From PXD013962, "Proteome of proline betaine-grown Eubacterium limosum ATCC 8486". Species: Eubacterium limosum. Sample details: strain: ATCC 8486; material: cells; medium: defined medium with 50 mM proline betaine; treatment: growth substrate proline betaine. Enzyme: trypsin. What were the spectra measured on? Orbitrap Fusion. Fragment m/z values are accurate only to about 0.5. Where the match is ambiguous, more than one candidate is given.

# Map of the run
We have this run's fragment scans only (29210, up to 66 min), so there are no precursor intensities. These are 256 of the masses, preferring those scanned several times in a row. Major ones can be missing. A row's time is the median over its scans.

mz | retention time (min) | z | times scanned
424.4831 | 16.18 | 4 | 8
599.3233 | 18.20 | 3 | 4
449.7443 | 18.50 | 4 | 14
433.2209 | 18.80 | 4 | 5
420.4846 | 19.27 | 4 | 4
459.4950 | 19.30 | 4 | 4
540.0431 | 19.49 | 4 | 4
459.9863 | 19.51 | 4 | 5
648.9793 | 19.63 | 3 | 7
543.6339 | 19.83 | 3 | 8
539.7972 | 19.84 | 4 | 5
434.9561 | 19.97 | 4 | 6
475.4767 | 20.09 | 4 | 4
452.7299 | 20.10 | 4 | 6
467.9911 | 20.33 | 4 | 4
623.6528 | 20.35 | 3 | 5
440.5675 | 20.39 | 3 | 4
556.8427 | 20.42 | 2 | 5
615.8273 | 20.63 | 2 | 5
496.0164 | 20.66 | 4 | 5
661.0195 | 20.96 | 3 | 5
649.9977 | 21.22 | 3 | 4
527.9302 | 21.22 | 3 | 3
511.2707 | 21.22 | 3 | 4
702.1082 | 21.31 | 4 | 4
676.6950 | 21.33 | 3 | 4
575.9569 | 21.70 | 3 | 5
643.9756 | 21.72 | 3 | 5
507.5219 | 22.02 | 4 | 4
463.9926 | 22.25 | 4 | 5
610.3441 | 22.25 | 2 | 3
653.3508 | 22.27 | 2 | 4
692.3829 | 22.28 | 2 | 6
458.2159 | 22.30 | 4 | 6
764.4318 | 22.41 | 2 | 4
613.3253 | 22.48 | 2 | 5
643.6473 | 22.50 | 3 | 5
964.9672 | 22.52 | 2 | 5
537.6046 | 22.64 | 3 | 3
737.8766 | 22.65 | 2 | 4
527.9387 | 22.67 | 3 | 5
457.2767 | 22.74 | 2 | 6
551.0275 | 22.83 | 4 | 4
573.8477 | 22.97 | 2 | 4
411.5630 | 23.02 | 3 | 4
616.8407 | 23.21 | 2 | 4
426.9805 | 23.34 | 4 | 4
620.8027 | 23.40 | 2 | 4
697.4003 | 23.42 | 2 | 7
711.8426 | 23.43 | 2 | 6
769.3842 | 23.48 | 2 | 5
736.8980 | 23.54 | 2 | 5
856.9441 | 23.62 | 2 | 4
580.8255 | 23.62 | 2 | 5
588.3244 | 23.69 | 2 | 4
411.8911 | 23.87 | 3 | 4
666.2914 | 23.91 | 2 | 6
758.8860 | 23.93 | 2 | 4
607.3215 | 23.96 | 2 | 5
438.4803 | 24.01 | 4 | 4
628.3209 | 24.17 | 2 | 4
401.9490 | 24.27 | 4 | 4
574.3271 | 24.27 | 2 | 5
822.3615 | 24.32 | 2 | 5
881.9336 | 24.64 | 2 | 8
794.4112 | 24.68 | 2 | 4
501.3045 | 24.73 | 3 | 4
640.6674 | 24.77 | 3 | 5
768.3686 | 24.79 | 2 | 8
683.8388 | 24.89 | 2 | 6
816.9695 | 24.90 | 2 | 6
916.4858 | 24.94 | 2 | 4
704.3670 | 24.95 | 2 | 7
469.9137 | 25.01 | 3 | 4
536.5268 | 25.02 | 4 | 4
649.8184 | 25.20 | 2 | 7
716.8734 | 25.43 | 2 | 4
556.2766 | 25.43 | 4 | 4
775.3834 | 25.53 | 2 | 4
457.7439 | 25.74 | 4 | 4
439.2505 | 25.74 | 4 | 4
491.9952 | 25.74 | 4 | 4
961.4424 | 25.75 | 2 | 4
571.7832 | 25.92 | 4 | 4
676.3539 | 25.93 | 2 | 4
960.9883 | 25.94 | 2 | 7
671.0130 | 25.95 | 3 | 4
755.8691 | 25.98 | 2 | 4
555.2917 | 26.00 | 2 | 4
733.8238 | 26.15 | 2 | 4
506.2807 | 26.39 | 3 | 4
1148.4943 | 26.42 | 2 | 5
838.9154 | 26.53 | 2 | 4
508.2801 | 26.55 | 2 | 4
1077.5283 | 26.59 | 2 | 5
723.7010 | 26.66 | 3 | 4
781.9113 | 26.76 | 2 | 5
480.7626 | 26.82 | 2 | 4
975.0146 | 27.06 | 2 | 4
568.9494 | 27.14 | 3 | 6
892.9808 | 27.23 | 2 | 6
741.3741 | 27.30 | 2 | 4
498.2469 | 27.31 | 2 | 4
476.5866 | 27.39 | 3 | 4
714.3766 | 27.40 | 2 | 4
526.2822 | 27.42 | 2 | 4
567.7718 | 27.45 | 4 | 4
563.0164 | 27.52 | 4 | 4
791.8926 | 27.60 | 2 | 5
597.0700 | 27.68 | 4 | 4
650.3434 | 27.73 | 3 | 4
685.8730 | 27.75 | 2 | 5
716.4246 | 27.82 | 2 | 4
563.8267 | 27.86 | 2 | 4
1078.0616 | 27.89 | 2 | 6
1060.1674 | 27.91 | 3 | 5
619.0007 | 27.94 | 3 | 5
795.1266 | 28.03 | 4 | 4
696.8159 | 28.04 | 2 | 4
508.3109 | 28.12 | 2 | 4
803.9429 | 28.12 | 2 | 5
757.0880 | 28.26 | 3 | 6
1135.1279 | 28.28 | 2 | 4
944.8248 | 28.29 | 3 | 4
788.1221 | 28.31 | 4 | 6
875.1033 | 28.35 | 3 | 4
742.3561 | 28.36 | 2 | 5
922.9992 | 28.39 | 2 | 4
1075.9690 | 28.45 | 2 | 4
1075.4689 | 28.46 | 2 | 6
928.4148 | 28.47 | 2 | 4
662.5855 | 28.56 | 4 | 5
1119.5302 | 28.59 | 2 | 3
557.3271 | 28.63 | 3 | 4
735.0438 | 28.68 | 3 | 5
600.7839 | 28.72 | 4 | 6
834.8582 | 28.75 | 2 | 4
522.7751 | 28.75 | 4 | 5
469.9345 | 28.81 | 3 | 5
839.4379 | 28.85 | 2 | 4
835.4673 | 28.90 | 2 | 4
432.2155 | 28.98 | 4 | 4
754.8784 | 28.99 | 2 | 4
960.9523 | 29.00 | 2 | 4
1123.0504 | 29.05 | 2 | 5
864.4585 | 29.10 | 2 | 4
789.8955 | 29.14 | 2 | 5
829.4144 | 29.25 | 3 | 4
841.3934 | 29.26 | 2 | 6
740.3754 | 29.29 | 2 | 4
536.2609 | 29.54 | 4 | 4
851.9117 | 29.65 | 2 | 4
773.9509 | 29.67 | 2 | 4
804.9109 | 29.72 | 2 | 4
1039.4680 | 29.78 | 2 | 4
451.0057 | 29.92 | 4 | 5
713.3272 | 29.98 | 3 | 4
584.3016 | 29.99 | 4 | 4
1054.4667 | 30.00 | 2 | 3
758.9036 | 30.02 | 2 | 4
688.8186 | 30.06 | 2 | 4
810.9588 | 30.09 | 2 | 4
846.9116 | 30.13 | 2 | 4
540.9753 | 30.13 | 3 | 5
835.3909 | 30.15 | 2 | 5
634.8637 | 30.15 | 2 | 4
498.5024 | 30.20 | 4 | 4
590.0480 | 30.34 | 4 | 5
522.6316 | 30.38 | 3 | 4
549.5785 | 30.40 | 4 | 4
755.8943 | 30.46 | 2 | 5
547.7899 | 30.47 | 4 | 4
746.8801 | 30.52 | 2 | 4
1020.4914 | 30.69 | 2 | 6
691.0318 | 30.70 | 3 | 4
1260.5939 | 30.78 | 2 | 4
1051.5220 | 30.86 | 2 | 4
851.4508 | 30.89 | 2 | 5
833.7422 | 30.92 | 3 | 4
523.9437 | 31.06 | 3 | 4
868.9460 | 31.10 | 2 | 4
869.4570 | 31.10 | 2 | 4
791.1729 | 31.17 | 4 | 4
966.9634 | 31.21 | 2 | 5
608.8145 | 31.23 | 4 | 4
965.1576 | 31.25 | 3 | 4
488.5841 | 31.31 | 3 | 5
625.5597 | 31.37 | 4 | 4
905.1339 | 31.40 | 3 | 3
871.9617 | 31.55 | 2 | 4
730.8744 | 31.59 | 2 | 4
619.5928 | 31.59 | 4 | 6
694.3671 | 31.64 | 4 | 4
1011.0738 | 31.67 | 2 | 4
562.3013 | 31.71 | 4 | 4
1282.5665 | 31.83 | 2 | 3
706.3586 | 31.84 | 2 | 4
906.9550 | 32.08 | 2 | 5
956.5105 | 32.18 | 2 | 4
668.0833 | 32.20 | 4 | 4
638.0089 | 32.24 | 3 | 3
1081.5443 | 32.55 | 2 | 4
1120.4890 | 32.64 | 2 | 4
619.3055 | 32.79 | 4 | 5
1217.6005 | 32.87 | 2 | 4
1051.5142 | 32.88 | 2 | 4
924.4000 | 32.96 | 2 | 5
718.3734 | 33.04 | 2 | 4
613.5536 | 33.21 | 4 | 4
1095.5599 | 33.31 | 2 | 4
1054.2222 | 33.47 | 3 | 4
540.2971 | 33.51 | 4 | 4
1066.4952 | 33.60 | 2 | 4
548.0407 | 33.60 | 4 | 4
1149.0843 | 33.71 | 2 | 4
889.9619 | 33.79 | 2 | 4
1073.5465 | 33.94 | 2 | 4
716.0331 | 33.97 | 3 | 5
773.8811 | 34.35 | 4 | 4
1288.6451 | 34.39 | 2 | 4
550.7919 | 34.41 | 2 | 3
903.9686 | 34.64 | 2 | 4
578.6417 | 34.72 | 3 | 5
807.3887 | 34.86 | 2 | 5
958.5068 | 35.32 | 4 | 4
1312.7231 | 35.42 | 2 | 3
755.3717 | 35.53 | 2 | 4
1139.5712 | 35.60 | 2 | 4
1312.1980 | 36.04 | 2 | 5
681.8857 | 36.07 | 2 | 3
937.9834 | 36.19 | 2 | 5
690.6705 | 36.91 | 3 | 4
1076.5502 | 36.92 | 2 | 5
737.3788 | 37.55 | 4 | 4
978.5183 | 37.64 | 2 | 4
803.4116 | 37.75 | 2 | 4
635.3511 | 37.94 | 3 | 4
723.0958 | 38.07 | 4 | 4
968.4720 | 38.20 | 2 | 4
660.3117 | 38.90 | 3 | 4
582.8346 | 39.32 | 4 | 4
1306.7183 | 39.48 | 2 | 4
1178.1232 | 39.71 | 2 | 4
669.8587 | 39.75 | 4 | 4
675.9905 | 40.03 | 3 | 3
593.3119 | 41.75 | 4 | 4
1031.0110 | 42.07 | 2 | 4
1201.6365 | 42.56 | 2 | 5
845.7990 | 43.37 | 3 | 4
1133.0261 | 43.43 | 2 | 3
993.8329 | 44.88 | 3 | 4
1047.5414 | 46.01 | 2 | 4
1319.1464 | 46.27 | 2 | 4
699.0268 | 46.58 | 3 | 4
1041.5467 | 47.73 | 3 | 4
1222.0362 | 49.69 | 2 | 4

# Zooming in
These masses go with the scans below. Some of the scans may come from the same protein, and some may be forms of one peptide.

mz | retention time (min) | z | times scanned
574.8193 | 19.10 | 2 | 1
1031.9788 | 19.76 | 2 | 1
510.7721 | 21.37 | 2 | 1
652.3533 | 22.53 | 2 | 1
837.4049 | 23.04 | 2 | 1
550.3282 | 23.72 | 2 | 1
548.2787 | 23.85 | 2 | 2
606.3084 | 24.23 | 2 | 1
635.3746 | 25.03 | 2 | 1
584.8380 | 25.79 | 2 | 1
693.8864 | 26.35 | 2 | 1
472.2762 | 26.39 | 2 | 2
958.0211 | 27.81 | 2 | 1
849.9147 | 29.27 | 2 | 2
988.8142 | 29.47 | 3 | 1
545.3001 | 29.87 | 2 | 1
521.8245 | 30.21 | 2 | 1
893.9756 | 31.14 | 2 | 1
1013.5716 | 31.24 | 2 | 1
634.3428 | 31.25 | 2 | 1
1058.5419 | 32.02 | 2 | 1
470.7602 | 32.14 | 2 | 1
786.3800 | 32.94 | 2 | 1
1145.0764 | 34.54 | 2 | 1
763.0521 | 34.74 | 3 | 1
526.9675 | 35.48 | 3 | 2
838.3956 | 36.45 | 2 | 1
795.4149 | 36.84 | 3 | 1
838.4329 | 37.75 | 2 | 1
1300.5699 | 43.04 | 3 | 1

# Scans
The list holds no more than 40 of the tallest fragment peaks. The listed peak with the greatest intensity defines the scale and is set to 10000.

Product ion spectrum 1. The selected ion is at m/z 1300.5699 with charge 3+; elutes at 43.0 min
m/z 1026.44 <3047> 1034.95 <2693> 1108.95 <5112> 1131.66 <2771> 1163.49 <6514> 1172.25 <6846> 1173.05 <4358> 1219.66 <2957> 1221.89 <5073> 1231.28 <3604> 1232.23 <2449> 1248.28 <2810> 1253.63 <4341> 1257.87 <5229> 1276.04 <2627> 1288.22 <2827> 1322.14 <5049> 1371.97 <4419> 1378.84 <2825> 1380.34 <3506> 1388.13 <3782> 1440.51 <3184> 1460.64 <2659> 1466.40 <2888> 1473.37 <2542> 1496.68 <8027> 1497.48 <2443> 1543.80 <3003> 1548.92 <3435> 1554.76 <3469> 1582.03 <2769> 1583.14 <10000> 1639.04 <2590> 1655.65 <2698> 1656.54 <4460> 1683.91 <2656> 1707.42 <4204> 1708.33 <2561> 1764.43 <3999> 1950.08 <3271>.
Suggested sequence: unidentified

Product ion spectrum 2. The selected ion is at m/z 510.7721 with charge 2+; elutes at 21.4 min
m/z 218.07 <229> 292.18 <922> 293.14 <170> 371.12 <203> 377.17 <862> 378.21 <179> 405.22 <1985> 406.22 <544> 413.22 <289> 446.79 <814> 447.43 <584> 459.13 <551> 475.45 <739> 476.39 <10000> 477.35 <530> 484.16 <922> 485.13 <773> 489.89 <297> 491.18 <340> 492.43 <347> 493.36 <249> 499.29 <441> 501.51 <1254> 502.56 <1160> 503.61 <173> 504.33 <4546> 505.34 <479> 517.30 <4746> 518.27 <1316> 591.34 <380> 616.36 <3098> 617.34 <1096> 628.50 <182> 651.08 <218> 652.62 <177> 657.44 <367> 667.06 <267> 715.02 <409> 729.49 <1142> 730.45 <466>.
Suggested sequence: AGYLVPSDAK
Match probability: 99%
Alternatives: none
Matched peaks: y2 = 218.07, b3 = 292.18, a4 = 377.17, b4 = 405.22, b4 M+1 = 406.22, y8^2 = 446.79, y9^2 = 475.45, y5-H2O = 499.29, b5 = 504.33, b5 M+1 = 505.34, y5 = 517.30, y5 M+1 = 518.27, y6 = 616.36, y6 M+1 = 617.34, y7 = 729.49, y7 M+1 = 730.45

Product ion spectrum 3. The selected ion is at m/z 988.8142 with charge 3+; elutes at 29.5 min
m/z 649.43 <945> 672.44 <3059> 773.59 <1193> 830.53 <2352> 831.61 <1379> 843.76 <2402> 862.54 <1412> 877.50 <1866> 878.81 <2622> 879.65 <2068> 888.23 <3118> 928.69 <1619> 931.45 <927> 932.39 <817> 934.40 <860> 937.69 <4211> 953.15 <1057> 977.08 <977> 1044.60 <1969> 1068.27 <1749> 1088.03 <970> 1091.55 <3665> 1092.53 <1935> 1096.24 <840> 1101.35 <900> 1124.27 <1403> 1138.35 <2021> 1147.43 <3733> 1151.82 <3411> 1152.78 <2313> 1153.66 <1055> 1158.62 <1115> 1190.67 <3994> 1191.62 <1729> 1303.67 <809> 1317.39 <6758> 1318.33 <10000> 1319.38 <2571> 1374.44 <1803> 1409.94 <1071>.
Suggested sequence: VADHIIDLGPEGGDGGGTIVC(+57.02)TGTPEEVAK
Match probability: 90%
Alternatives: none
Matched peaks: b6 = 649.43, y6 = 672.44, y7 = 773.59, y8 = 830.53, b8 = 877.50, b19^2 = 888.23, b20-H2O^2 = 928.69, y9 = 931.45, b20^2 = 937.69, y22^2 = 1044.60, b22^2 = 1068.27, y10 = 1091.55, y10 M+1 = 1092.53, y23^2 = 1101.35, b24-H2O^2 = 1138.35, b24^2 = 1147.43, y24^2 = 1158.62, y11 = 1190.67, y11 M+1 = 1191.62, y12 = 1303.67, b28^2 = 1374.44, b29^2 = 1409.94

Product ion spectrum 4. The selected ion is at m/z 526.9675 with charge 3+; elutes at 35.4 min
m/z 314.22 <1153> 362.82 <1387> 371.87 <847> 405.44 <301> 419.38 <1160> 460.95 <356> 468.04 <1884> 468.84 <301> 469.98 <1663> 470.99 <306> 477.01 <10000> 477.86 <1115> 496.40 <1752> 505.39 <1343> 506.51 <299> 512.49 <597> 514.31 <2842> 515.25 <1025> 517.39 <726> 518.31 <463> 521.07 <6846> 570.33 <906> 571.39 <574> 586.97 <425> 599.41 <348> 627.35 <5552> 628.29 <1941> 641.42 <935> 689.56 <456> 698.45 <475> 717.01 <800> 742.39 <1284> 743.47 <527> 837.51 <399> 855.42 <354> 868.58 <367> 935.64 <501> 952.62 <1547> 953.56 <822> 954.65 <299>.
Suggested sequence: REDILPLTAYFLK
Match probability: 99%
Alternatives: none
Matched peaks: b5^2 = 314.22, b6^2 or y6-H2O^2 = 362.82, y6^2 = 371.87, b7^2 or y7-H2O^2 = 419.38, b8-H2O^2 = 460.95, y8-H2O^2 = 468.04, b8^2 = 469.98, y8^2 = 477.01, b9-H2O^2 or b4-H2O = 496.40, b9^2 = 505.39, b4 = 514.31, b4 M+1 = 515.25, prec-H2O^3 = 521.07, y4 = 570.33, b10^2 = 586.97, a5 = 599.41, b5 = 627.35, b5 M+1 = 628.29, y5 = 641.42, b12^2 = 717.01, y6 = 742.39, y6 M+1 = 743.47, b7 = 837.51, y7 = 855.42, y8 = 952.62, y8 M+1 = 953.56

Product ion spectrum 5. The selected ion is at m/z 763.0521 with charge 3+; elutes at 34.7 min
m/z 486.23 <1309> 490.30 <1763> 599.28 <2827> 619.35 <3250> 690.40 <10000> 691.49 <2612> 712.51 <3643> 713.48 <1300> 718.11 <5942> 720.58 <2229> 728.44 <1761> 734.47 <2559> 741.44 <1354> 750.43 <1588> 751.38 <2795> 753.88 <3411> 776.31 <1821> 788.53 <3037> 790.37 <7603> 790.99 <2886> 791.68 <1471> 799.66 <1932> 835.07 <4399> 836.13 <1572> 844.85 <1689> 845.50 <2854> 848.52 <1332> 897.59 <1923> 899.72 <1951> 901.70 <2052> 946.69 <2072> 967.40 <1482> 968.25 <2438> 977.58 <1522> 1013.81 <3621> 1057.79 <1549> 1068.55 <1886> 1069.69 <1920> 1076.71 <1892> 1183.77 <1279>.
Suggested sequence: DVTGLIIDQNIQESAAEDISR
Match probability: 90%
Alternatives: none
Matched peaks: b5 = 486.23, y4 = 490.30, b6 = 599.28, y5 = 619.35, y6 = 690.40, y6 M+1 = 691.49, b7 = 712.51, b7 M+1 = 713.48, b13^2 = 720.58, y14^2 = 788.53, b15-H2O^2 = 790.37, b15^2 = 799.66, b16^2 = 835.07, y15^2 = 844.85, y8 = 848.52, b17^2 = 899.72, y16^2 = 901.70, y9 = 977.58, b19^2 = 1013.81, b10 = 1069.69

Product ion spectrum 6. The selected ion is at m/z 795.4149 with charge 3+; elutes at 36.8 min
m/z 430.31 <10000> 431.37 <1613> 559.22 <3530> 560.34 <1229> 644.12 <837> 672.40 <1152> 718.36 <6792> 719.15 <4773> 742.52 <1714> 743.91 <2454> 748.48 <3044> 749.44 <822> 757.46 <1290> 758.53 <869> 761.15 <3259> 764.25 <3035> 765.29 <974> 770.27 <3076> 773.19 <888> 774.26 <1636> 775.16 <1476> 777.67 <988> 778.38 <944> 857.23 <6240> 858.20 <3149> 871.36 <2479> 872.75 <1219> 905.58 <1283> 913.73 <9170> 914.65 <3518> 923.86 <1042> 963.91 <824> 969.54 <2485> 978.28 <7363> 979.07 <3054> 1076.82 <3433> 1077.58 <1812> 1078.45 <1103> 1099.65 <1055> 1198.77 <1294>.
Suggested sequence: VIESQSVDQIVDTVQALEPGTR
Match probability: 90%
Alternatives: none
Matched peaks: y4 = 430.31, y4 M+1 = 431.37, y5 = 559.22, y5 M+1 = 560.34, b6 = 644.12, y6 = 672.40, b14-H2O^2 = 748.48, b14^2 = 757.46, y14^2 = 764.25, b16^2 = 857.23, y8 = 871.36, y17-H2O^2 = 905.58, b17^2 = 913.73, b18^2 or y18^2 = 978.28, b10 = 1099.65, b11 = 1198.77

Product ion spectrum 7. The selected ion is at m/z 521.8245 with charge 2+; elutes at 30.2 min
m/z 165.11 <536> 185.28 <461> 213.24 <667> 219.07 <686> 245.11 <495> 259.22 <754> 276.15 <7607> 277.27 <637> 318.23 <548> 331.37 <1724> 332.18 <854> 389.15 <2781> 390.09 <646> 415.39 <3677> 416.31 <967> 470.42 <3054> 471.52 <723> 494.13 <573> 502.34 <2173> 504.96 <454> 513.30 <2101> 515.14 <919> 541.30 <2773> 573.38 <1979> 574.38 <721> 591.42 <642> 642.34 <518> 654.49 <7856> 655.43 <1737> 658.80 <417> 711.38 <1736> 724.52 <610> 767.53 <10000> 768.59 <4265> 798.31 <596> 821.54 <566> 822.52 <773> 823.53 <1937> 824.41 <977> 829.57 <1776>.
Suggested sequence: FQILAPVVR
Match probability: 99%
Alternatives: none
Matched peaks: b2-NH3 = 259.22, b2 = 276.15, b3 = 389.15, b3 M+1 = 390.09, y4 = 470.42, y4 M+1 = 471.52, b4 = 502.34, y5 = 541.30, b5 = 573.38, b5 M+1 = 574.38, a6 = 642.34, y6 = 654.49, y6 M+1 = 655.43, y7 = 767.53, y7 M+1 = 768.59

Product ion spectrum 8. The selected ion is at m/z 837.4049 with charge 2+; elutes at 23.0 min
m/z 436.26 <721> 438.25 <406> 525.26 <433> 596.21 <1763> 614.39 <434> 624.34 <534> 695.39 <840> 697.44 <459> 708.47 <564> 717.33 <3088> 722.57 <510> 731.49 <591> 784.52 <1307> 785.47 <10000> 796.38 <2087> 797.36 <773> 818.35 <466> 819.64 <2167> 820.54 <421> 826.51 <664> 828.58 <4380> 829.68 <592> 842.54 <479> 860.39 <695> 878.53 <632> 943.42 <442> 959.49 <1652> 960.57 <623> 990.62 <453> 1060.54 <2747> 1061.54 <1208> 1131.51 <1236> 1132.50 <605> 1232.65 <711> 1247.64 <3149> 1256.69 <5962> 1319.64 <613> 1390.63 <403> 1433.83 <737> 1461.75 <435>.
Suggested sequence: VIAASTATYTVC(+57.02)DSSK
Match probability: 99%
Alternatives: none
Matched peaks: y4 = 436.26, b6-H2O = 525.26, y5 = 596.21, b7 = 614.39, y6 = 695.39, b8-H2O = 697.44, y14^2 = 731.49, y7 = 796.38, y7 M+1 = 797.36, prec-H2O^2 = 828.58, b9-H2O = 860.39, b9 = 878.53, y8 = 959.49, y8 M+1 = 960.57, y9 = 1060.54, y9 M+1 = 1061.54, y10 = 1131.51, y10 M+1 = 1132.50, y11 = 1232.65, y12 = 1319.64, y13 = 1390.63, y14 = 1461.75

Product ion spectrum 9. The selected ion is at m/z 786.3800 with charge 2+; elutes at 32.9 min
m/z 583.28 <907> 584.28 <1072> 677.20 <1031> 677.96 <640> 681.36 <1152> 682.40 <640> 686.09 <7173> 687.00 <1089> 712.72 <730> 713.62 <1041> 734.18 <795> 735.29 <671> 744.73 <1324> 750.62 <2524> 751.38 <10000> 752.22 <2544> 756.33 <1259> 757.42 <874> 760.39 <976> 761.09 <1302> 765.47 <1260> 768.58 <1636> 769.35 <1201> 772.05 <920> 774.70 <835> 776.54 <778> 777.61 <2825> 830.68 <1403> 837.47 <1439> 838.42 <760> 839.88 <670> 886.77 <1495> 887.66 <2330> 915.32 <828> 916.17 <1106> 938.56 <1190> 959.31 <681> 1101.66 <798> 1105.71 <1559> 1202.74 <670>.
Suggested sequence: SNPATYTGVFDMIR
Match probability: 90%
Alternatives: none
Matched peaks: y5 = 681.36, y5 M+1 = 682.40, y12^2 = 686.09, prec-H2O^2 = 777.61, y7 = 837.47, y7 M+1 = 838.42, y8 = 938.56, y9 = 1101.66, y10 = 1202.74

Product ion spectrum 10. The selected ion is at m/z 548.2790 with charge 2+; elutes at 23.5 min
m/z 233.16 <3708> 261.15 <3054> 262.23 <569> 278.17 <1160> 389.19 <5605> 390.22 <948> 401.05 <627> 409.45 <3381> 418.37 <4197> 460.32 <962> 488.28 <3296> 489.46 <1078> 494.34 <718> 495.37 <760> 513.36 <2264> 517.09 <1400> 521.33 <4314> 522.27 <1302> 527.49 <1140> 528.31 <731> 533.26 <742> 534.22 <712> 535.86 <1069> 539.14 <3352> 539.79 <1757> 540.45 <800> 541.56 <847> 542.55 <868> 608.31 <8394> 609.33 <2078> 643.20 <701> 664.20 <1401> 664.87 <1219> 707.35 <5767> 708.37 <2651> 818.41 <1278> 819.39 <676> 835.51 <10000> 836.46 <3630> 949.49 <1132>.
Suggested sequence: FIQVGGSEMK
Match probability: 99%
Alternatives: none
Matched peaks: a2 = 233.16, b2 = 261.15, y2 = 278.17, b3 = 389.19, y8^2 = 418.37, a4 = 460.32, b4 = 488.28, b4 M+1 = 489.46, y4 = 494.34, y5-H2O = 533.26, prec-H2O^2 = 539.14, y6 = 608.31, y6 M+1 = 609.33, y7 = 707.35, y7 M+1 = 708.37, b8 = 818.41, b8 M+1 = 819.39, y8 = 835.51, y8 M+1 = 836.46, b9 = 949.49

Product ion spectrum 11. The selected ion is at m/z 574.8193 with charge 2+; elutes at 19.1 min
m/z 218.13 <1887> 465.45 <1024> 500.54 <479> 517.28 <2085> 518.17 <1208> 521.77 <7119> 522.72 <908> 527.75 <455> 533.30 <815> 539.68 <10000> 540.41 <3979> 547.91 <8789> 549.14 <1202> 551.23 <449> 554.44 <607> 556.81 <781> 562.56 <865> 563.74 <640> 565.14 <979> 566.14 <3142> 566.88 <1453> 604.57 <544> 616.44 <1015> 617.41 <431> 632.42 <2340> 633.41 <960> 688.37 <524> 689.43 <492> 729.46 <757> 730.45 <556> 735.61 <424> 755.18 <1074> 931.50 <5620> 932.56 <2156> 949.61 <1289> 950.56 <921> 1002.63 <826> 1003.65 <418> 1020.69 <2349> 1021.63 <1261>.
Compared with scan 2, the neutral mass is about 128.09 Da heavier. Recurring here: that scan's y2, y5 and y6. Shifted by that mass: that scan's b4 to 533.30 (b5 here), b5 to 632.42 (b6 here).
Suggested sequence: KAGYLVPSDAK
Match probability: 99%
Alternatives: none
Matched peaks: y2 = 218.13, y5 = 517.28, b5 = 533.30, prec-H2O^2 = 566.14, y6 = 616.44, y6 M+1 = 617.41, b6 = 632.42, b6 M+1 = 633.41, b9 = 931.50, y9 = 949.61, y9 M+1 = 950.56, b10 = 1002.63, y10 = 1020.69, y10 M+1 = 1021.63

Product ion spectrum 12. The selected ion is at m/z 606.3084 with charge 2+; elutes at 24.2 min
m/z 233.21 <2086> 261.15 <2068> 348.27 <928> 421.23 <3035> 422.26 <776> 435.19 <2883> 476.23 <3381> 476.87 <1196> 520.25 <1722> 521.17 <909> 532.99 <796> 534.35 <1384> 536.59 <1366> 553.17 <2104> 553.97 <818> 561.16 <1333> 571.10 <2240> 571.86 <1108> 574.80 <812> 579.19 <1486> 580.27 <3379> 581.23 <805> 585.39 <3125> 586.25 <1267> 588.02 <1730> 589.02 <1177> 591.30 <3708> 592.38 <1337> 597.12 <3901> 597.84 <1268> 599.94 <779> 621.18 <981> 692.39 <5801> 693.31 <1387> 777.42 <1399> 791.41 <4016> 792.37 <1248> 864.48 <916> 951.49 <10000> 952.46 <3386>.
Suggested sequence: FIC(+57.02)VTGVSGSGK
Match probability: 99%
Alternatives: none
Matched peaks: a2 = 233.21, b2 = 261.15, y4 = 348.27, b3 = 421.23, b3 M+1 = 422.26, y5 = 435.19, y10^2 = 476.23, b4 = 520.25, y11^2 = 532.99, y6 = 534.35, y7 = 591.30, y7 M+1 = 592.38, prec-H2O^2 = 597.12, b5 = 621.18, y8 = 692.39, y8 M+1 = 693.31, b7 = 777.42, y9 = 791.41, y9 M+1 = 792.37, b8 = 864.48, y10 = 951.49, y10 M+1 = 952.46

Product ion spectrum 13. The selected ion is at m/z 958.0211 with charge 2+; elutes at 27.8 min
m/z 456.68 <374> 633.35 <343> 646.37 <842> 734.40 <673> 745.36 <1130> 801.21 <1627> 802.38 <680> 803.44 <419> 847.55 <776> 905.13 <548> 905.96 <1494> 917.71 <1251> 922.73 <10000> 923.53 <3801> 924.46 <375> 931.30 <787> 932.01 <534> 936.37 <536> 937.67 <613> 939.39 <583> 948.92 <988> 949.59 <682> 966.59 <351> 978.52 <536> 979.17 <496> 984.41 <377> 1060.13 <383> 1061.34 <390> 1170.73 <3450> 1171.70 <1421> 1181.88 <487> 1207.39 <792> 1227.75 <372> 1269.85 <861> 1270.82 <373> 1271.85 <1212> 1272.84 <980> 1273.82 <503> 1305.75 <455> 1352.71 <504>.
Suggested sequence: KVSESDVPILLTGESGVGK
Match probability: 90%
Alternatives: none
Matched peaks: y7 = 633.35, b6 = 646.37, y8 = 734.40, b7 = 745.36, y16^2 = 801.21, y9 = 847.55, b9-H2O = 937.67, prec-H2O^2 = 948.92, y12 = 1170.73, y12 M+1 = 1171.70, y13 = 1269.85, y13 M+1 = 1270.82

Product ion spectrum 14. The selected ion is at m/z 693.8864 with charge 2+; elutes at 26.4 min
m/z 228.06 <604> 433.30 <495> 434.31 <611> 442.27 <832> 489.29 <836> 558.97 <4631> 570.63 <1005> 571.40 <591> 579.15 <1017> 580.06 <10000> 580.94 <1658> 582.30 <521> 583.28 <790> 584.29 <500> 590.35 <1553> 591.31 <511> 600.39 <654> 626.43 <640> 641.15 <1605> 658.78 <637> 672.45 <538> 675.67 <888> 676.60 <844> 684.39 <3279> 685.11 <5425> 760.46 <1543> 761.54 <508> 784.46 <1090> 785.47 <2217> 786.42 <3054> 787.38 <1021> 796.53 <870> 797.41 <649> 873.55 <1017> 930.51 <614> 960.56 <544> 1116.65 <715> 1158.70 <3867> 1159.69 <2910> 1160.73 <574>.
Suggested sequence: LNPTSLAVTVQDK at M+1
Match probability: 99%
Alternatives: none
Matched peaks: b2 = 228.06, y4 = 489.29, y11^2 = 580.06, y5 = 590.35, y5 M+1 = 591.31, b6 = 626.43, y6-NH3 = 672.45, prec-H2O^2 = 684.39, y7 = 760.46, y7 M+1 = 761.54, b8 = 796.53, y8 = 873.55, y9 = 960.56, y11 = 1158.70, y11 M+1 = 1159.69

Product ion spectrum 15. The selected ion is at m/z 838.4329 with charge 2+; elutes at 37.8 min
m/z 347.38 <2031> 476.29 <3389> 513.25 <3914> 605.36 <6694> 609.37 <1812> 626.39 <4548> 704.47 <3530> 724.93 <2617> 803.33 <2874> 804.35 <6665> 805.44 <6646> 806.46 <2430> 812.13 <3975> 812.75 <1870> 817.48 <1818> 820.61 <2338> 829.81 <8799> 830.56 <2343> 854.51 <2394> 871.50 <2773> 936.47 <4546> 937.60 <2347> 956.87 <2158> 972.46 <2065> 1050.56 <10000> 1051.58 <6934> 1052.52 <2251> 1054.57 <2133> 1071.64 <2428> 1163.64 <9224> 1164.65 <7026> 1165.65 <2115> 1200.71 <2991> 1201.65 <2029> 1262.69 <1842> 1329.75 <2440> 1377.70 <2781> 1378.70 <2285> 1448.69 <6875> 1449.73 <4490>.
Suggested sequence: NIADVLNMTVEESLK
Match probability: 99%
Alternatives: none
Matched peaks: y3 = 347.38, y4 = 476.29, b5 = 513.25, y5 = 605.36, b6-NH3 = 609.37, b6 = 626.39, y6 = 704.47, y13^2 = 724.93, y7 = 805.44, y7 M+1 = 806.46, prec-H2O^2 = 829.81, b8-NH3 = 854.51, b8 = 871.50, y8 = 936.47, y8 M+1 = 937.60, b9 = 972.46, y9 = 1050.56, y9 M+1 = 1051.58, b10-NH3 = 1054.57, b10 = 1071.64, y10 = 1163.64, y10 M+1 = 1164.65, b11 = 1200.71, b11 M+1 = 1201.65, y11 = 1262.69, b12 = 1329.75, y12 = 1377.70, y12 M+1 = 1378.70, y13 = 1448.69, y13 M+1 = 1449.73

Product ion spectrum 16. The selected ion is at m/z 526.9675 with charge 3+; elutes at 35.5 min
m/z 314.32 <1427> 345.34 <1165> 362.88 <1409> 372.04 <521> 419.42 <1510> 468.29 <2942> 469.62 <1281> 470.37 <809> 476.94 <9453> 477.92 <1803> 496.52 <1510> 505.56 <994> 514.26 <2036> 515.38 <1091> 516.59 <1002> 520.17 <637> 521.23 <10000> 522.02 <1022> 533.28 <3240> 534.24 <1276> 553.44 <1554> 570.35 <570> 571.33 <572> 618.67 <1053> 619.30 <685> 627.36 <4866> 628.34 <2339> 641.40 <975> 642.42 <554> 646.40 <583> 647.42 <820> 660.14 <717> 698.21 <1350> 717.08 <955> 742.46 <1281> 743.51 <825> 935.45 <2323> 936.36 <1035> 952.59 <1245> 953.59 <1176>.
The same precursor as scan 4 and at about the same time. Recurring here: scan 4's b9^2, b12^2, y4, y5, y6, y6^2, y8 and y8^2.
Suggested sequence: REDILPLTAYFLK
Match probability: 99%
Alternatives: none
Matched peaks: b5^2 = 314.32, b6^2 or y6-H2O^2 = 362.88, y6^2 = 372.04, b7^2 or y7-H2O^2 = 419.42, y8^2 = 476.94, b9-H2O^2 = 496.52, b9^2 = 505.56, b4 = 514.26, prec-H2O^3 = 521.23, y9^2 = 533.28, y4 = 570.35, b5 = 627.36, b5 M+1 = 628.34, y5 = 641.40, y11^2 = 647.42, b12^2 = 717.08, y6 = 742.46, y8 = 952.59

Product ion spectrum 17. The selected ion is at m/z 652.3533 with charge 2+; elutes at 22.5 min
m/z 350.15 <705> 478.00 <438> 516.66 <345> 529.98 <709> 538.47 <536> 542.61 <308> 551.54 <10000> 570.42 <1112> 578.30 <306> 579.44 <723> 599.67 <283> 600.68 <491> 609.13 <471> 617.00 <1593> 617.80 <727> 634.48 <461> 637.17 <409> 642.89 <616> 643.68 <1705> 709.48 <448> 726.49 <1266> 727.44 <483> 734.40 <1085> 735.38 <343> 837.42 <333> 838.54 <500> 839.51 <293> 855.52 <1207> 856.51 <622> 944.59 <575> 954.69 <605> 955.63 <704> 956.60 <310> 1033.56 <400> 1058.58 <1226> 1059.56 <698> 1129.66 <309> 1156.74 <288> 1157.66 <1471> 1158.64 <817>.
Suggested sequence: SDFVERPLNVK
Match probability: 99%
Alternatives: none
Matched peaks: b3 = 350.15, y8^2 = 478.00, y9^2 = 551.54, y5 = 570.42, b5 = 578.30, prec-H2O^2 = 643.68, y6-NH3 = 709.48, y6 = 726.49, y6 M+1 = 727.44, b6 = 734.40, b6 M+1 = 735.38, y7-NH3 = 838.54, y7-NH3 M+1 = 839.51, y7 = 855.52, y7 M+1 = 856.51, b8 = 944.59, y8 = 954.69, b9 = 1058.58, b9 M+1 = 1059.56, a10 = 1129.66, b10 = 1157.66, b10 M+1 = 1158.64

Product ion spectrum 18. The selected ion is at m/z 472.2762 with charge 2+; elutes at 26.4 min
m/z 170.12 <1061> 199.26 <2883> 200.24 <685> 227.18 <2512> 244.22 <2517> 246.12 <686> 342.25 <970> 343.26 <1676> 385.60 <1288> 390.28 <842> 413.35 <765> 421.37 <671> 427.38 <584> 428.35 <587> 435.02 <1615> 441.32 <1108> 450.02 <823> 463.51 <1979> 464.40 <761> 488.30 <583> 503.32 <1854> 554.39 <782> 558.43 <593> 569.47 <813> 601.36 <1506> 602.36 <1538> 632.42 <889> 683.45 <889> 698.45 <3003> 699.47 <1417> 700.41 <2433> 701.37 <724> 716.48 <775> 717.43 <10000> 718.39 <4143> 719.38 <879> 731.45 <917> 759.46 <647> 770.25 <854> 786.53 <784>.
Suggested sequence: LLDVLENK
Match probability: 45%
Alternatives: ILDVLENK (25%); ILDVIENK (25%); LLDVIENK (10%)
Matched peaks for the first candidate: a2 = 199.26, b2 = 227.18, y2-NH3 = 244.22, b3 = 342.25, y3 = 390.28, a4 = 413.35, b4 = 441.32, prec-H2O^2 = 463.51, y4 = 503.32, b5 = 554.39, y5 = 602.36, b6 = 683.45, y6-NH3 = 700.41, y6-NH3 M+1 = 701.37, y6 = 717.43, y6 M+1 = 718.39

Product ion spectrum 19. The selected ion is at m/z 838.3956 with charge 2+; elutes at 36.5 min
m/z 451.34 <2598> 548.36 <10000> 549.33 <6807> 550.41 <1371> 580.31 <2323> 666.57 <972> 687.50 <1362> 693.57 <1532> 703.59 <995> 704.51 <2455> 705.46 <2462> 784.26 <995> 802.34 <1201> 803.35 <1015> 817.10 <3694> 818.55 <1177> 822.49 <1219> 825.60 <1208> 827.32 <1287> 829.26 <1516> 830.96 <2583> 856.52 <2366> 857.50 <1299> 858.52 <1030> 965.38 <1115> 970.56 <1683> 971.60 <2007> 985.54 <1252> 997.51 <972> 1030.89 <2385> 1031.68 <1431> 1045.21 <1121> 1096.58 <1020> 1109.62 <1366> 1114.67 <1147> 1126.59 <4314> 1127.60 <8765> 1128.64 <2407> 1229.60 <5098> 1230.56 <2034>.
Suggested sequence: EFGIDEEYLEYLR
Match probability: 99%
Alternatives: none
Matched peaks: y3 = 451.34, y4 = 580.31, y5 = 693.57, b7-H2O = 802.34, y6 = 856.52, y6 M+1 = 857.50, b8-H2O = 965.38, y7 = 985.54, b9 or y8-H2O = 1096.58, y8 = 1114.67, y9 = 1229.60, y9 M+1 = 1230.56

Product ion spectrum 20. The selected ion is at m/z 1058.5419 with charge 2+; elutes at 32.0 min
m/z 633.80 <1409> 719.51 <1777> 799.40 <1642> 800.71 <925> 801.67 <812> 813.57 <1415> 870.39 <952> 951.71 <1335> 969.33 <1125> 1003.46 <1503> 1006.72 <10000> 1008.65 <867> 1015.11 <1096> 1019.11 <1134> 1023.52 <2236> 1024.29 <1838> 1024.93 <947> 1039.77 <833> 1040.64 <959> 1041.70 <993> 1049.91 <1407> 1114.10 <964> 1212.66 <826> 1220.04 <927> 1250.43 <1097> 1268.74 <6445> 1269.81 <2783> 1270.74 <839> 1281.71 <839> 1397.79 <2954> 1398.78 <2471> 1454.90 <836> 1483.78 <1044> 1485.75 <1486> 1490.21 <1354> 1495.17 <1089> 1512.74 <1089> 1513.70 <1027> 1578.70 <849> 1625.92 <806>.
Suggested sequence: TLYILDEPTTGLHMADVAR
Match probability: 99%
Alternatives: none
Matched peaks: b6 = 719.51, y7 = 799.40, y15^2 = 813.57, y17^2 = 951.71, y12 = 1268.74, y12 M+1 = 1269.81, y13 = 1397.79, y13 M+1 = 1398.78, b13 = 1454.90, y14 = 1512.74, y14 M+1 = 1513.70, y15 = 1625.92

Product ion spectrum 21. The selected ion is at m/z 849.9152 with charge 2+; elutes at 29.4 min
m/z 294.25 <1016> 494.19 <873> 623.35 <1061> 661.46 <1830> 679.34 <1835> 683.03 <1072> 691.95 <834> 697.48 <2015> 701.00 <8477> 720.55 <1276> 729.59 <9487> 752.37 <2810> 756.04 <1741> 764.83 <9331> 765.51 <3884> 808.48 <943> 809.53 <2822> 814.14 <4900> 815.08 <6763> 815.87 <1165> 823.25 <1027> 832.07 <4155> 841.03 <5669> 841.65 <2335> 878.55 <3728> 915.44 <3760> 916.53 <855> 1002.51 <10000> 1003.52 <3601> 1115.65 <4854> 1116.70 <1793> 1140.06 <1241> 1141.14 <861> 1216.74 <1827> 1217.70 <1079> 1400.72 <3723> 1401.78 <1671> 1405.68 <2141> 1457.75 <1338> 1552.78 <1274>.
Suggested sequence: GLAGPSTLSYEEAEFK
Match probability: 99%
Alternatives: none
Matched peaks: y2 = 294.25, y4 = 494.19, y5 = 623.35, b8-H2O = 679.34, y12-H2O^2 = 691.95, b8 = 697.48, y12^2 = 701.00, y13-H2O^2 = 720.55, y13^2 = 729.59, y6 = 752.37, y14-H2O^2 = 756.04, y14^2 = 764.83, prec-H2O^2 = 841.03, y7 = 915.44, y7 M+1 = 916.53, y8 = 1002.51, y8 M+1 = 1003.52, y9 = 1115.65, y9 M+1 = 1116.70, y10 = 1216.74, y10 M+1 = 1217.70, y12 = 1400.72, y12 M+1 = 1401.78, b14 = 1405.68, y13 = 1457.75, b15 = 1552.78

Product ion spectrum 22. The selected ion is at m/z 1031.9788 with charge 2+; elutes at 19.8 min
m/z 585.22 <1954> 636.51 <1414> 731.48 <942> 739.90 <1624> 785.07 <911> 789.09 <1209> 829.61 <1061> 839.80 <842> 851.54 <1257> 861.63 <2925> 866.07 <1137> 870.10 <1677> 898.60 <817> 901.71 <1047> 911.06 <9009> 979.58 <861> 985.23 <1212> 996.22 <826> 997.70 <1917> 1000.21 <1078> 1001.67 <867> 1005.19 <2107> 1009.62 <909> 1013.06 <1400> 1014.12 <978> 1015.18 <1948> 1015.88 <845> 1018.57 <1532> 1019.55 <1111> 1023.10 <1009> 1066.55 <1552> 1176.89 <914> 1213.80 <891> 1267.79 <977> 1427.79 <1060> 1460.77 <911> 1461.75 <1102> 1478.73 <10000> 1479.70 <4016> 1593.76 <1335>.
Suggested sequence: IEVGADPNSNSQSQTETSAK
Match probability: 90%
Alternatives: none
Matched peaks: b6 = 585.22, y6 = 636.51, y14^2 = 739.90, y8 = 851.54, y17^2 = 861.63, y18^2 = 911.06, y9 = 979.58, b10 = 997.70, prec-H2O^2 = 1023.10, y10 = 1066.55, y12 = 1267.79, b14 = 1427.79, y14-H2O = 1460.77, y14-NH3 = 1461.75, y14 = 1478.73, y14 M+1 = 1479.70, y15 = 1593.76

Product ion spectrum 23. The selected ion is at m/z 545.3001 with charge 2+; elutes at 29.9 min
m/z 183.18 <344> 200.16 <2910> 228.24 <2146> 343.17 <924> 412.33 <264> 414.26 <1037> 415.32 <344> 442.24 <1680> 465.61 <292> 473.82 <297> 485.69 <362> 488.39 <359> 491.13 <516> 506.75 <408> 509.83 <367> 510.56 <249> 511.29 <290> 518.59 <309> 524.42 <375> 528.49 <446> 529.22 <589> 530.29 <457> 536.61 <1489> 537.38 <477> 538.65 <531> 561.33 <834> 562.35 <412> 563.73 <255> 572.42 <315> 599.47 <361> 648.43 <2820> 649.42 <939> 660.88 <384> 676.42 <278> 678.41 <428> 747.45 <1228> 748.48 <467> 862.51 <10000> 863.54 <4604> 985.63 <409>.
Suggested sequence: NIDVSFPLGK
Match probability: 99%
Alternatives: none
Matched peaks: a2 = 200.16, b2 = 228.24, b3 = 343.17, y4 = 414.26, y4 M+1 = 415.32, b4 = 442.24, y9^2 = 488.39, b5-H2O = 511.29, b5 = 529.22, prec-H2O^2 = 536.61, y5 = 561.33, y5 M+1 = 562.35, y6 = 648.43, y6 M+1 = 649.42, b6 = 676.42, y7 = 747.45, y7 M+1 = 748.48, y8 = 862.51, y8 M+1 = 863.54

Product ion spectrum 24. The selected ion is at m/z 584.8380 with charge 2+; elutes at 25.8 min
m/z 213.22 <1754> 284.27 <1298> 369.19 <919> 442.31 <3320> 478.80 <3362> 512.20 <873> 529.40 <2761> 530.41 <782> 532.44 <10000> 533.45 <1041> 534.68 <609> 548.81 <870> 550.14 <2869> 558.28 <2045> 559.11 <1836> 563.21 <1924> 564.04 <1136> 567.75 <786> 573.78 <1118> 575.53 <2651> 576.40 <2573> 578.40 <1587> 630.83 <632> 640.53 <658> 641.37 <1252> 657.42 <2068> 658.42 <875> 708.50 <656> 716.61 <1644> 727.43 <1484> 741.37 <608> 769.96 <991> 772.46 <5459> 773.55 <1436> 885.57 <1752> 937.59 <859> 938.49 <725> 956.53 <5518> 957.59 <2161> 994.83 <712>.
Suggested sequence: VIAIDQSPIGR
Match probability: 99%
Alternatives: none
Matched peaks: b2 = 213.22, b3 = 284.27, y4 = 442.31, y9^2 = 478.80, y5 = 529.40, y5 M+1 = 530.41, y6 = 657.42, y6 M+1 = 658.42, b7 = 727.43, y7 = 772.46, y7 M+1 = 773.55, y8 = 885.57, b9 = 937.59, y9 = 956.53, y9 M+1 = 957.59

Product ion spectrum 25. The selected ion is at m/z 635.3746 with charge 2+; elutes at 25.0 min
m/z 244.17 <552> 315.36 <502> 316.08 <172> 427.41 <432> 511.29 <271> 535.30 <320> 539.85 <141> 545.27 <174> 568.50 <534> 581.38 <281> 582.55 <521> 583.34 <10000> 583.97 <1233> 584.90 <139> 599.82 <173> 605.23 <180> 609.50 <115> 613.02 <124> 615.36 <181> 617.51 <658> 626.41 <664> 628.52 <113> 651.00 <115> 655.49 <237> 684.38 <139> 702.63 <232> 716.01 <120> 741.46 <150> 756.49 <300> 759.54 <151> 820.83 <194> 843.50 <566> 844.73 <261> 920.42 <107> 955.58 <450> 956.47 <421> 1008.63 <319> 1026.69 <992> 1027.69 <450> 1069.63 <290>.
Suggested sequence: TVLLSTSGPVAPK
Match probability: 99%
Alternatives: none
Matched peaks: y2 = 244.17, y3 = 315.36, b4 = 427.41, y5 = 511.29, y11^2 = 535.30, y6 = 568.50, prec-H2O^2 = 626.41, y7 = 655.49, b7 = 702.63, y8 = 756.49, y9 = 843.50, b10 = 955.58, b11-H2O = 1008.63, b11 = 1026.69, b11 M+1 = 1027.69, y11 = 1069.63

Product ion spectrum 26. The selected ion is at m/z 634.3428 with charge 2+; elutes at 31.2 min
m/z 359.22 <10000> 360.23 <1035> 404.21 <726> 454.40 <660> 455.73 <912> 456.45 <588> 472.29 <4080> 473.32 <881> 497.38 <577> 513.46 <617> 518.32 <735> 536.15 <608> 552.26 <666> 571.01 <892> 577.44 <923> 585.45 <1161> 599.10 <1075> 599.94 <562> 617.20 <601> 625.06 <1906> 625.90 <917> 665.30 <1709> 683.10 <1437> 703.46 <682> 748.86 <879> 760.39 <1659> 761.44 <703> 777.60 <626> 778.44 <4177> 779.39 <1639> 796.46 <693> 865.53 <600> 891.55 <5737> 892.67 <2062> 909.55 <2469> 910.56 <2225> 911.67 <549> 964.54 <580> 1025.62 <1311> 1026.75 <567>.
Suggested sequence: EIDPDLLIPDK
Match probability: 99%
Alternatives: none
Matched peaks: y3 = 359.22, y3 M+1 = 360.23, y4-H2O = 454.40, y8^2 = 455.73, y4 = 472.29, y4 M+1 = 473.32, y9^2 = 513.46, b5-H2O = 552.26, y5 = 585.45, b6-H2O = 665.30, b7-H2O = 778.44, b7-H2O M+1 = 779.39, b8-H2O = 891.55, b8-H2O M+1 = 892.67, b8 = 909.55, y8 = 910.56, y8 M+1 = 911.67, y9 = 1025.62, y9 M+1 = 1026.75

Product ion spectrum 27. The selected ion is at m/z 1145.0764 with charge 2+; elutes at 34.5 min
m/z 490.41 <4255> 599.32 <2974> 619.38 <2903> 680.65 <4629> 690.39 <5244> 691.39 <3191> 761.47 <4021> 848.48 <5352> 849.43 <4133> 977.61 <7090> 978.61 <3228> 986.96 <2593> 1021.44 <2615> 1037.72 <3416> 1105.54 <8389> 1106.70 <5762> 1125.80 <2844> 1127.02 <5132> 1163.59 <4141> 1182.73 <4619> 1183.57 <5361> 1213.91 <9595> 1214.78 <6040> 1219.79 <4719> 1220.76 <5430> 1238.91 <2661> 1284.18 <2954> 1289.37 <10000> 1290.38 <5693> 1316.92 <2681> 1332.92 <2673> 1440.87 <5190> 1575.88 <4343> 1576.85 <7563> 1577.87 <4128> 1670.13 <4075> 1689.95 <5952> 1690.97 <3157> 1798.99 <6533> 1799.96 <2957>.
Suggested sequence: DVTGLIIDQNIQESAAEDISR at M+2
Match probability: 50%
Alternatives: DVTGLIIDQ(+0.98)NIQESAAEDISR at M+1 (25%); DVTGLIIDQN(+0.98)IQESAAEDISR at M+1 (15%); DVTGLIIDQNIQ(+0.98)ESAAEDISR at M+1 (10%)
Matched peaks for the first candidate: y4 = 490.41, b6 = 599.32, y5 = 619.38, y6 = 690.39, y7 = 761.47, y8 = 848.48, y9 = 977.61, y9 M+1 = 978.61, y18^2 = 986.96, y10 = 1105.54, y10 M+1 = 1106.70, b11 = 1182.73, y12 = 1332.92, y14 = 1575.88

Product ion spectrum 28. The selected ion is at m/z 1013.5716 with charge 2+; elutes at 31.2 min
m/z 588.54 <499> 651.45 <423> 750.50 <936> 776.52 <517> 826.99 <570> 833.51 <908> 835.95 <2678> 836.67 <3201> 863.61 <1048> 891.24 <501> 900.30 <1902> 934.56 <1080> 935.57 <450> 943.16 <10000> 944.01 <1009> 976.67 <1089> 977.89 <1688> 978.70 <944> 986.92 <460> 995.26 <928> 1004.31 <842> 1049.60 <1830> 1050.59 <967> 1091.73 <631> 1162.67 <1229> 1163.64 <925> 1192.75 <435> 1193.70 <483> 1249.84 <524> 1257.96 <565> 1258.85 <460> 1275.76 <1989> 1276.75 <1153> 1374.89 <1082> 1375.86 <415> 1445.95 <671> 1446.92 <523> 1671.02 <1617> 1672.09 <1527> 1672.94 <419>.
Suggested sequence: LIQPGAAVILDTGSTTGAIAR at M+1
Match probability: 99%
Alternatives: none
Matched peaks: y6 = 588.54, b7 = 651.45, b8 = 750.50, y8 = 776.52, y18-H2O^2 = 826.99, y9 = 833.51, y18^2 = 835.95, b9 = 863.61, y19-H2O^2 = 891.24, y19^2 = 900.30, y10 = 934.56, y10 M+1 = 935.57, b10 = 976.67, prec-H2O^2 = 1004.31, y11 = 1049.60, y11 M+1 = 1050.59, b11 = 1091.73, y12 = 1162.67, y12 M+1 = 1163.64, b12 = 1192.75, b13 = 1249.84, y13 = 1275.76, y13 M+1 = 1276.75, y14 = 1374.89, y14 M+1 = 1375.86, y15 = 1445.95, y15 M+1 = 1446.92, y18 = 1671.02, y18 M+1 = 1672.09

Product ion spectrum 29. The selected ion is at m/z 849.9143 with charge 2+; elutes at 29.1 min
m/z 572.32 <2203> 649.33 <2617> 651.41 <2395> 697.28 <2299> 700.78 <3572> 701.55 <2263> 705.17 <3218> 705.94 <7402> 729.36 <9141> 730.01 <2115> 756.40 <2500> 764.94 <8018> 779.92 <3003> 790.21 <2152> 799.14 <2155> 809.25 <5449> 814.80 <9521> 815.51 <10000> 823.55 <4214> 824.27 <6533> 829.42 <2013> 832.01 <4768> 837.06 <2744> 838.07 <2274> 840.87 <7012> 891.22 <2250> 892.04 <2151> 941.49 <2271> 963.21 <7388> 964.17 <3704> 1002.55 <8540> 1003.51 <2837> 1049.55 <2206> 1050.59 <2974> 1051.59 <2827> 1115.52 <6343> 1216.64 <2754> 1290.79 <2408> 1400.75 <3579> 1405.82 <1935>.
The same precursor as scan 21 and at about the same time. Shared peaks include scan 21's b14, y8, y9, y10, y12, y12^2, y13^2 and y14^2.
Suggested sequence: GLAGPSTLSYEEAEFK
Match probability: 90%
Alternatives: none
Matched peaks: b8 = 697.28, y12^2 = 700.78, y13^2 = 729.36, y14^2 = 764.94, prec-H2O^2 = 840.87, y8 = 1002.55, y8 M+1 = 1003.51, y9 = 1115.52, y10 = 1216.64, y12 = 1400.75, b14 = 1405.82

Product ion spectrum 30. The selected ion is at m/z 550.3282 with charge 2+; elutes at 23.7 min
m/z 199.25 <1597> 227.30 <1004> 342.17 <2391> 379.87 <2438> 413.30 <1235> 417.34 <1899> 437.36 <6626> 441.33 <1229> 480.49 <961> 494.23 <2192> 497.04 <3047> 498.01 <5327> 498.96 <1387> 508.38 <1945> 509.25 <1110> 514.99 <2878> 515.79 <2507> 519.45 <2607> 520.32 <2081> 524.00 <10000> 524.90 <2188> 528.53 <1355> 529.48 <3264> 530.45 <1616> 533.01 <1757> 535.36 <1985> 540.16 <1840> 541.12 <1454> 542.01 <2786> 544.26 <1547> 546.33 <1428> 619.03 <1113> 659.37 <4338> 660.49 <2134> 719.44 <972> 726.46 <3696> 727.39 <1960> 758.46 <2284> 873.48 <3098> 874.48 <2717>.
Suggested sequence: LLDVLENKR
Match probability: 45%
Alternatives: ILDVLENKR (25%); ILDVIENKR (25%); LLDVIENKR (10%)
Matched peaks for the first candidate: a2 = 199.25, b2 = 227.30, b3 = 342.17, y6^2 = 379.87, a4 = 413.30, y3 = 417.34, y7^2 = 437.36, b4 = 441.33, y4 = 546.33, y5 = 659.37, y5 M+1 = 660.49, y6 = 758.46, y7 = 873.48

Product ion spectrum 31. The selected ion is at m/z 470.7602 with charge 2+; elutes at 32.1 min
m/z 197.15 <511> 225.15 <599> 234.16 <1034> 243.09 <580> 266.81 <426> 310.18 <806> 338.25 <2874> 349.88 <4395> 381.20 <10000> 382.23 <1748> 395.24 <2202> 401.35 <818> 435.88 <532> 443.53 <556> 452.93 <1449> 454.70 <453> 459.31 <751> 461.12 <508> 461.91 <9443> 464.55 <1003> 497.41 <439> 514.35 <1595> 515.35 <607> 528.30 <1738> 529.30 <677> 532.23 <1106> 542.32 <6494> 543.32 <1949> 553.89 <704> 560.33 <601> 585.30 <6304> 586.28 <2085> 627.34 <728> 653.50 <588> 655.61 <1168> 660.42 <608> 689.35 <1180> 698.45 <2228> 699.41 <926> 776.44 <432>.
Suggested sequence: ELLGFFSK
Match probability: 99%
Alternatives: none
Matched peaks: b2-H2O = 225.15, y2 = 234.16, b2 = 243.09, b3-H2O = 338.25, y6^2 = 349.88, y3 = 381.20, y3 M+1 = 382.23, b4-H2O = 395.24, prec-H2O^2 = 461.91, y4 = 528.30, y4 M+1 = 529.30, b5-H2O = 542.32, b5-H2O M+1 = 543.32, b5 = 560.33, y5 = 585.30, y5 M+1 = 586.28, b6-H2O = 689.35, y6 = 698.45, y6 M+1 = 699.41, b7-H2O = 776.44

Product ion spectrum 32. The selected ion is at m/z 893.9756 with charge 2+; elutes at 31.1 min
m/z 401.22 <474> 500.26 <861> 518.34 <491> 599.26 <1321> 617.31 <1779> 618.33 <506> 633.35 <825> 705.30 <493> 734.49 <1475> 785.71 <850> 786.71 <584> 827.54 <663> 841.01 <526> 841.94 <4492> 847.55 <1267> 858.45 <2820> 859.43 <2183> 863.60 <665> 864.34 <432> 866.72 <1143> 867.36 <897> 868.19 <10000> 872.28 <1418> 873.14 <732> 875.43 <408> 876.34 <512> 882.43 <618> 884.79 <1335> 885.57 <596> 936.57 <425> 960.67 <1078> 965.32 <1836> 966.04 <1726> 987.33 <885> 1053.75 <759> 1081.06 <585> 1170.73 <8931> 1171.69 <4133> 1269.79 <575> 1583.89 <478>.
Against scan 13, the neutral mass is about 128.09 Da lighter. Shared peaks include scan 13's y7, y8, y9, y12 and y13. Shifted by that mass: scan 13's b6 to 518.34 (b5 here), b7 to 617.31 (b6 here).
Suggested sequence: VSESDVPILLTGESGVGK
Match probability: 90%
Alternatives: none
Matched peaks: b5-H2O = 500.26, b5 = 518.34, b6-H2O = 599.26, b6 = 617.31, b6 M+1 = 618.33, y7 = 633.35, y8 = 734.49, b8 = 827.54, y9 = 847.55, prec-H2O^2 = 884.79, y10 = 960.67, b10 = 1053.75, y12 = 1170.73, y12 M+1 = 1171.69, y13 = 1269.79

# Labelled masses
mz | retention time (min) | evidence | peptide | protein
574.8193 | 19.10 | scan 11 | KAGYLVPSDAK | rpmI
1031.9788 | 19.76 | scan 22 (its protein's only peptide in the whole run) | IEVGADPNSNSQSQTETSAK | Uncharacterized protein (A0AAC9W2L2) (rests on one peptide)
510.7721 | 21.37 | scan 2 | AGYLVPSDAK | rpmI
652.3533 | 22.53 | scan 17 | SDFVERPLNVK | Lactose phosphotransferase system repressor (A0AAC9QRC9)
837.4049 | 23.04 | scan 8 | VIAASTATYTVC(+57.02)DSSK | Lactose phosphotransferase system repressor (A0AAC9QRC9)
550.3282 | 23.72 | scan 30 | LLDVLENKR (I or L uncertain) | Sigma 54-interacting transcriptional regulator (A0ABT5UTK5)
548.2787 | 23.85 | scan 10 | FIQVGGSEMK | Sigma 54-interacting transcriptional regulator (A0ABT5UTK5)
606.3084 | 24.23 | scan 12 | FIC(+57.02)VTGVSGSGK | uvrA
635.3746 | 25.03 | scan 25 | TVLLSTSGPVAPK | Sigma 54-interacting transcriptional regulator (A0ABT5UTK5)
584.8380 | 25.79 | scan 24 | VIAIDQSPIGR | uvrA
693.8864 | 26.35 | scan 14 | LNPTSLAVTVQDK at M+1 | uvrA
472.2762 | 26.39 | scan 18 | LLDVLENK (I or L uncertain) | Sigma 54-interacting transcriptional regulator (A0ABT5UTK5)
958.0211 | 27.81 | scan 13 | KVSESDVPILLTGESGVGK | Sigma 54-interacting transcriptional regulator (A0ABT5UTK5)
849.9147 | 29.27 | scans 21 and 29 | GLAGPSTLSYEEAEFK | Lactose phosphotransferase system repressor (A0AAC9QRC9)
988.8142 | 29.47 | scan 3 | VADHIIDLGPEGGDGGGTIVC(+57.02)TGTPEEVAK | uvrA
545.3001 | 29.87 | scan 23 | NIDVSFPLGK | uvrA
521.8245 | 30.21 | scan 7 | FQILAPVVR | uvrA
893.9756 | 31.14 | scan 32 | VSESDVPILLTGESGVGK | Sigma 54-interacting transcriptional regulator (A0ABT5UTK5)
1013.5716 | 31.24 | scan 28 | LIQPGAAVILDTGSTTGAIAR at M+1 | Lactose phosphotransferase system repressor (A0AAC9QRC9)
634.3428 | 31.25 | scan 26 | EIDPDLLIPDK | uvrA
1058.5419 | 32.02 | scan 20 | TLYILDEPTTGLHMADVAR | uvrA
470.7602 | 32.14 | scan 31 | ELLGFFSK | uvrA
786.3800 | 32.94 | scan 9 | SNPATYTGVFDMIR | uvrA
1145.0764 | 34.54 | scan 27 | DVTGLIIDQNIQESAAEDISR at M+2 (uncertain) | Lactose phosphotransferase system repressor (A0AAC9QRC9)
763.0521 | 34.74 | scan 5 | DVTGLIIDQNIQESAAEDISR | Lactose phosphotransferase system repressor (A0AAC9QRC9)
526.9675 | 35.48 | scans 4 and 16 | REDILPLTAYFLK | Sigma 54-interacting transcriptional regulator (A0ABT5UTK5)
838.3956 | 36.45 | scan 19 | EFGIDEEYLEYLR | Sigma 54-interacting transcriptional regulator (A0ABT5UTK5)
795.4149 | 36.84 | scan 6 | VIESQSVDQIVDTVQALEPGTR | uvrA
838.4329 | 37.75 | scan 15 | NIADVLNMTVEESLK | a variant or close relative of uvrA
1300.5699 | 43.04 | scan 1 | unassigned | -

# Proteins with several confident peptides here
- Scans 2 and 11: 2 peptides of Large ribosomal subunit protein bL35 (rpmI, A0A0U3FYK5). These scans cover residues 46-56 of its 64 residues.
- Scans 3, 6, 7, 9, 12, 14, 15, 20, 23, 24, 26 and 31: 12 peptides of UvrABC system protein A (uvrA, A0A6N3D3I6) or of its close relatives.
- Scans 4, 10, 13, 16, 18, 19, 25, 30 and 32: 8 peptides of Sigma 54-interacting transcriptional regulator (PTZ04_18790, A0ABT5UTK5). These scans cover residues 7-19, 183-201, 280-298, 343-355 and 394-406 of its 477 residues.
- Scans 5, 8, 17, 21, 27, 28 and 29: 5 peptides of Lactose phosphotransferase system repressor (B2M23_01695, A0AAC9QRC9). These scans cover residues 63-73, 91-111, 179-194, 197-212 and 226-246 of its 255 residues.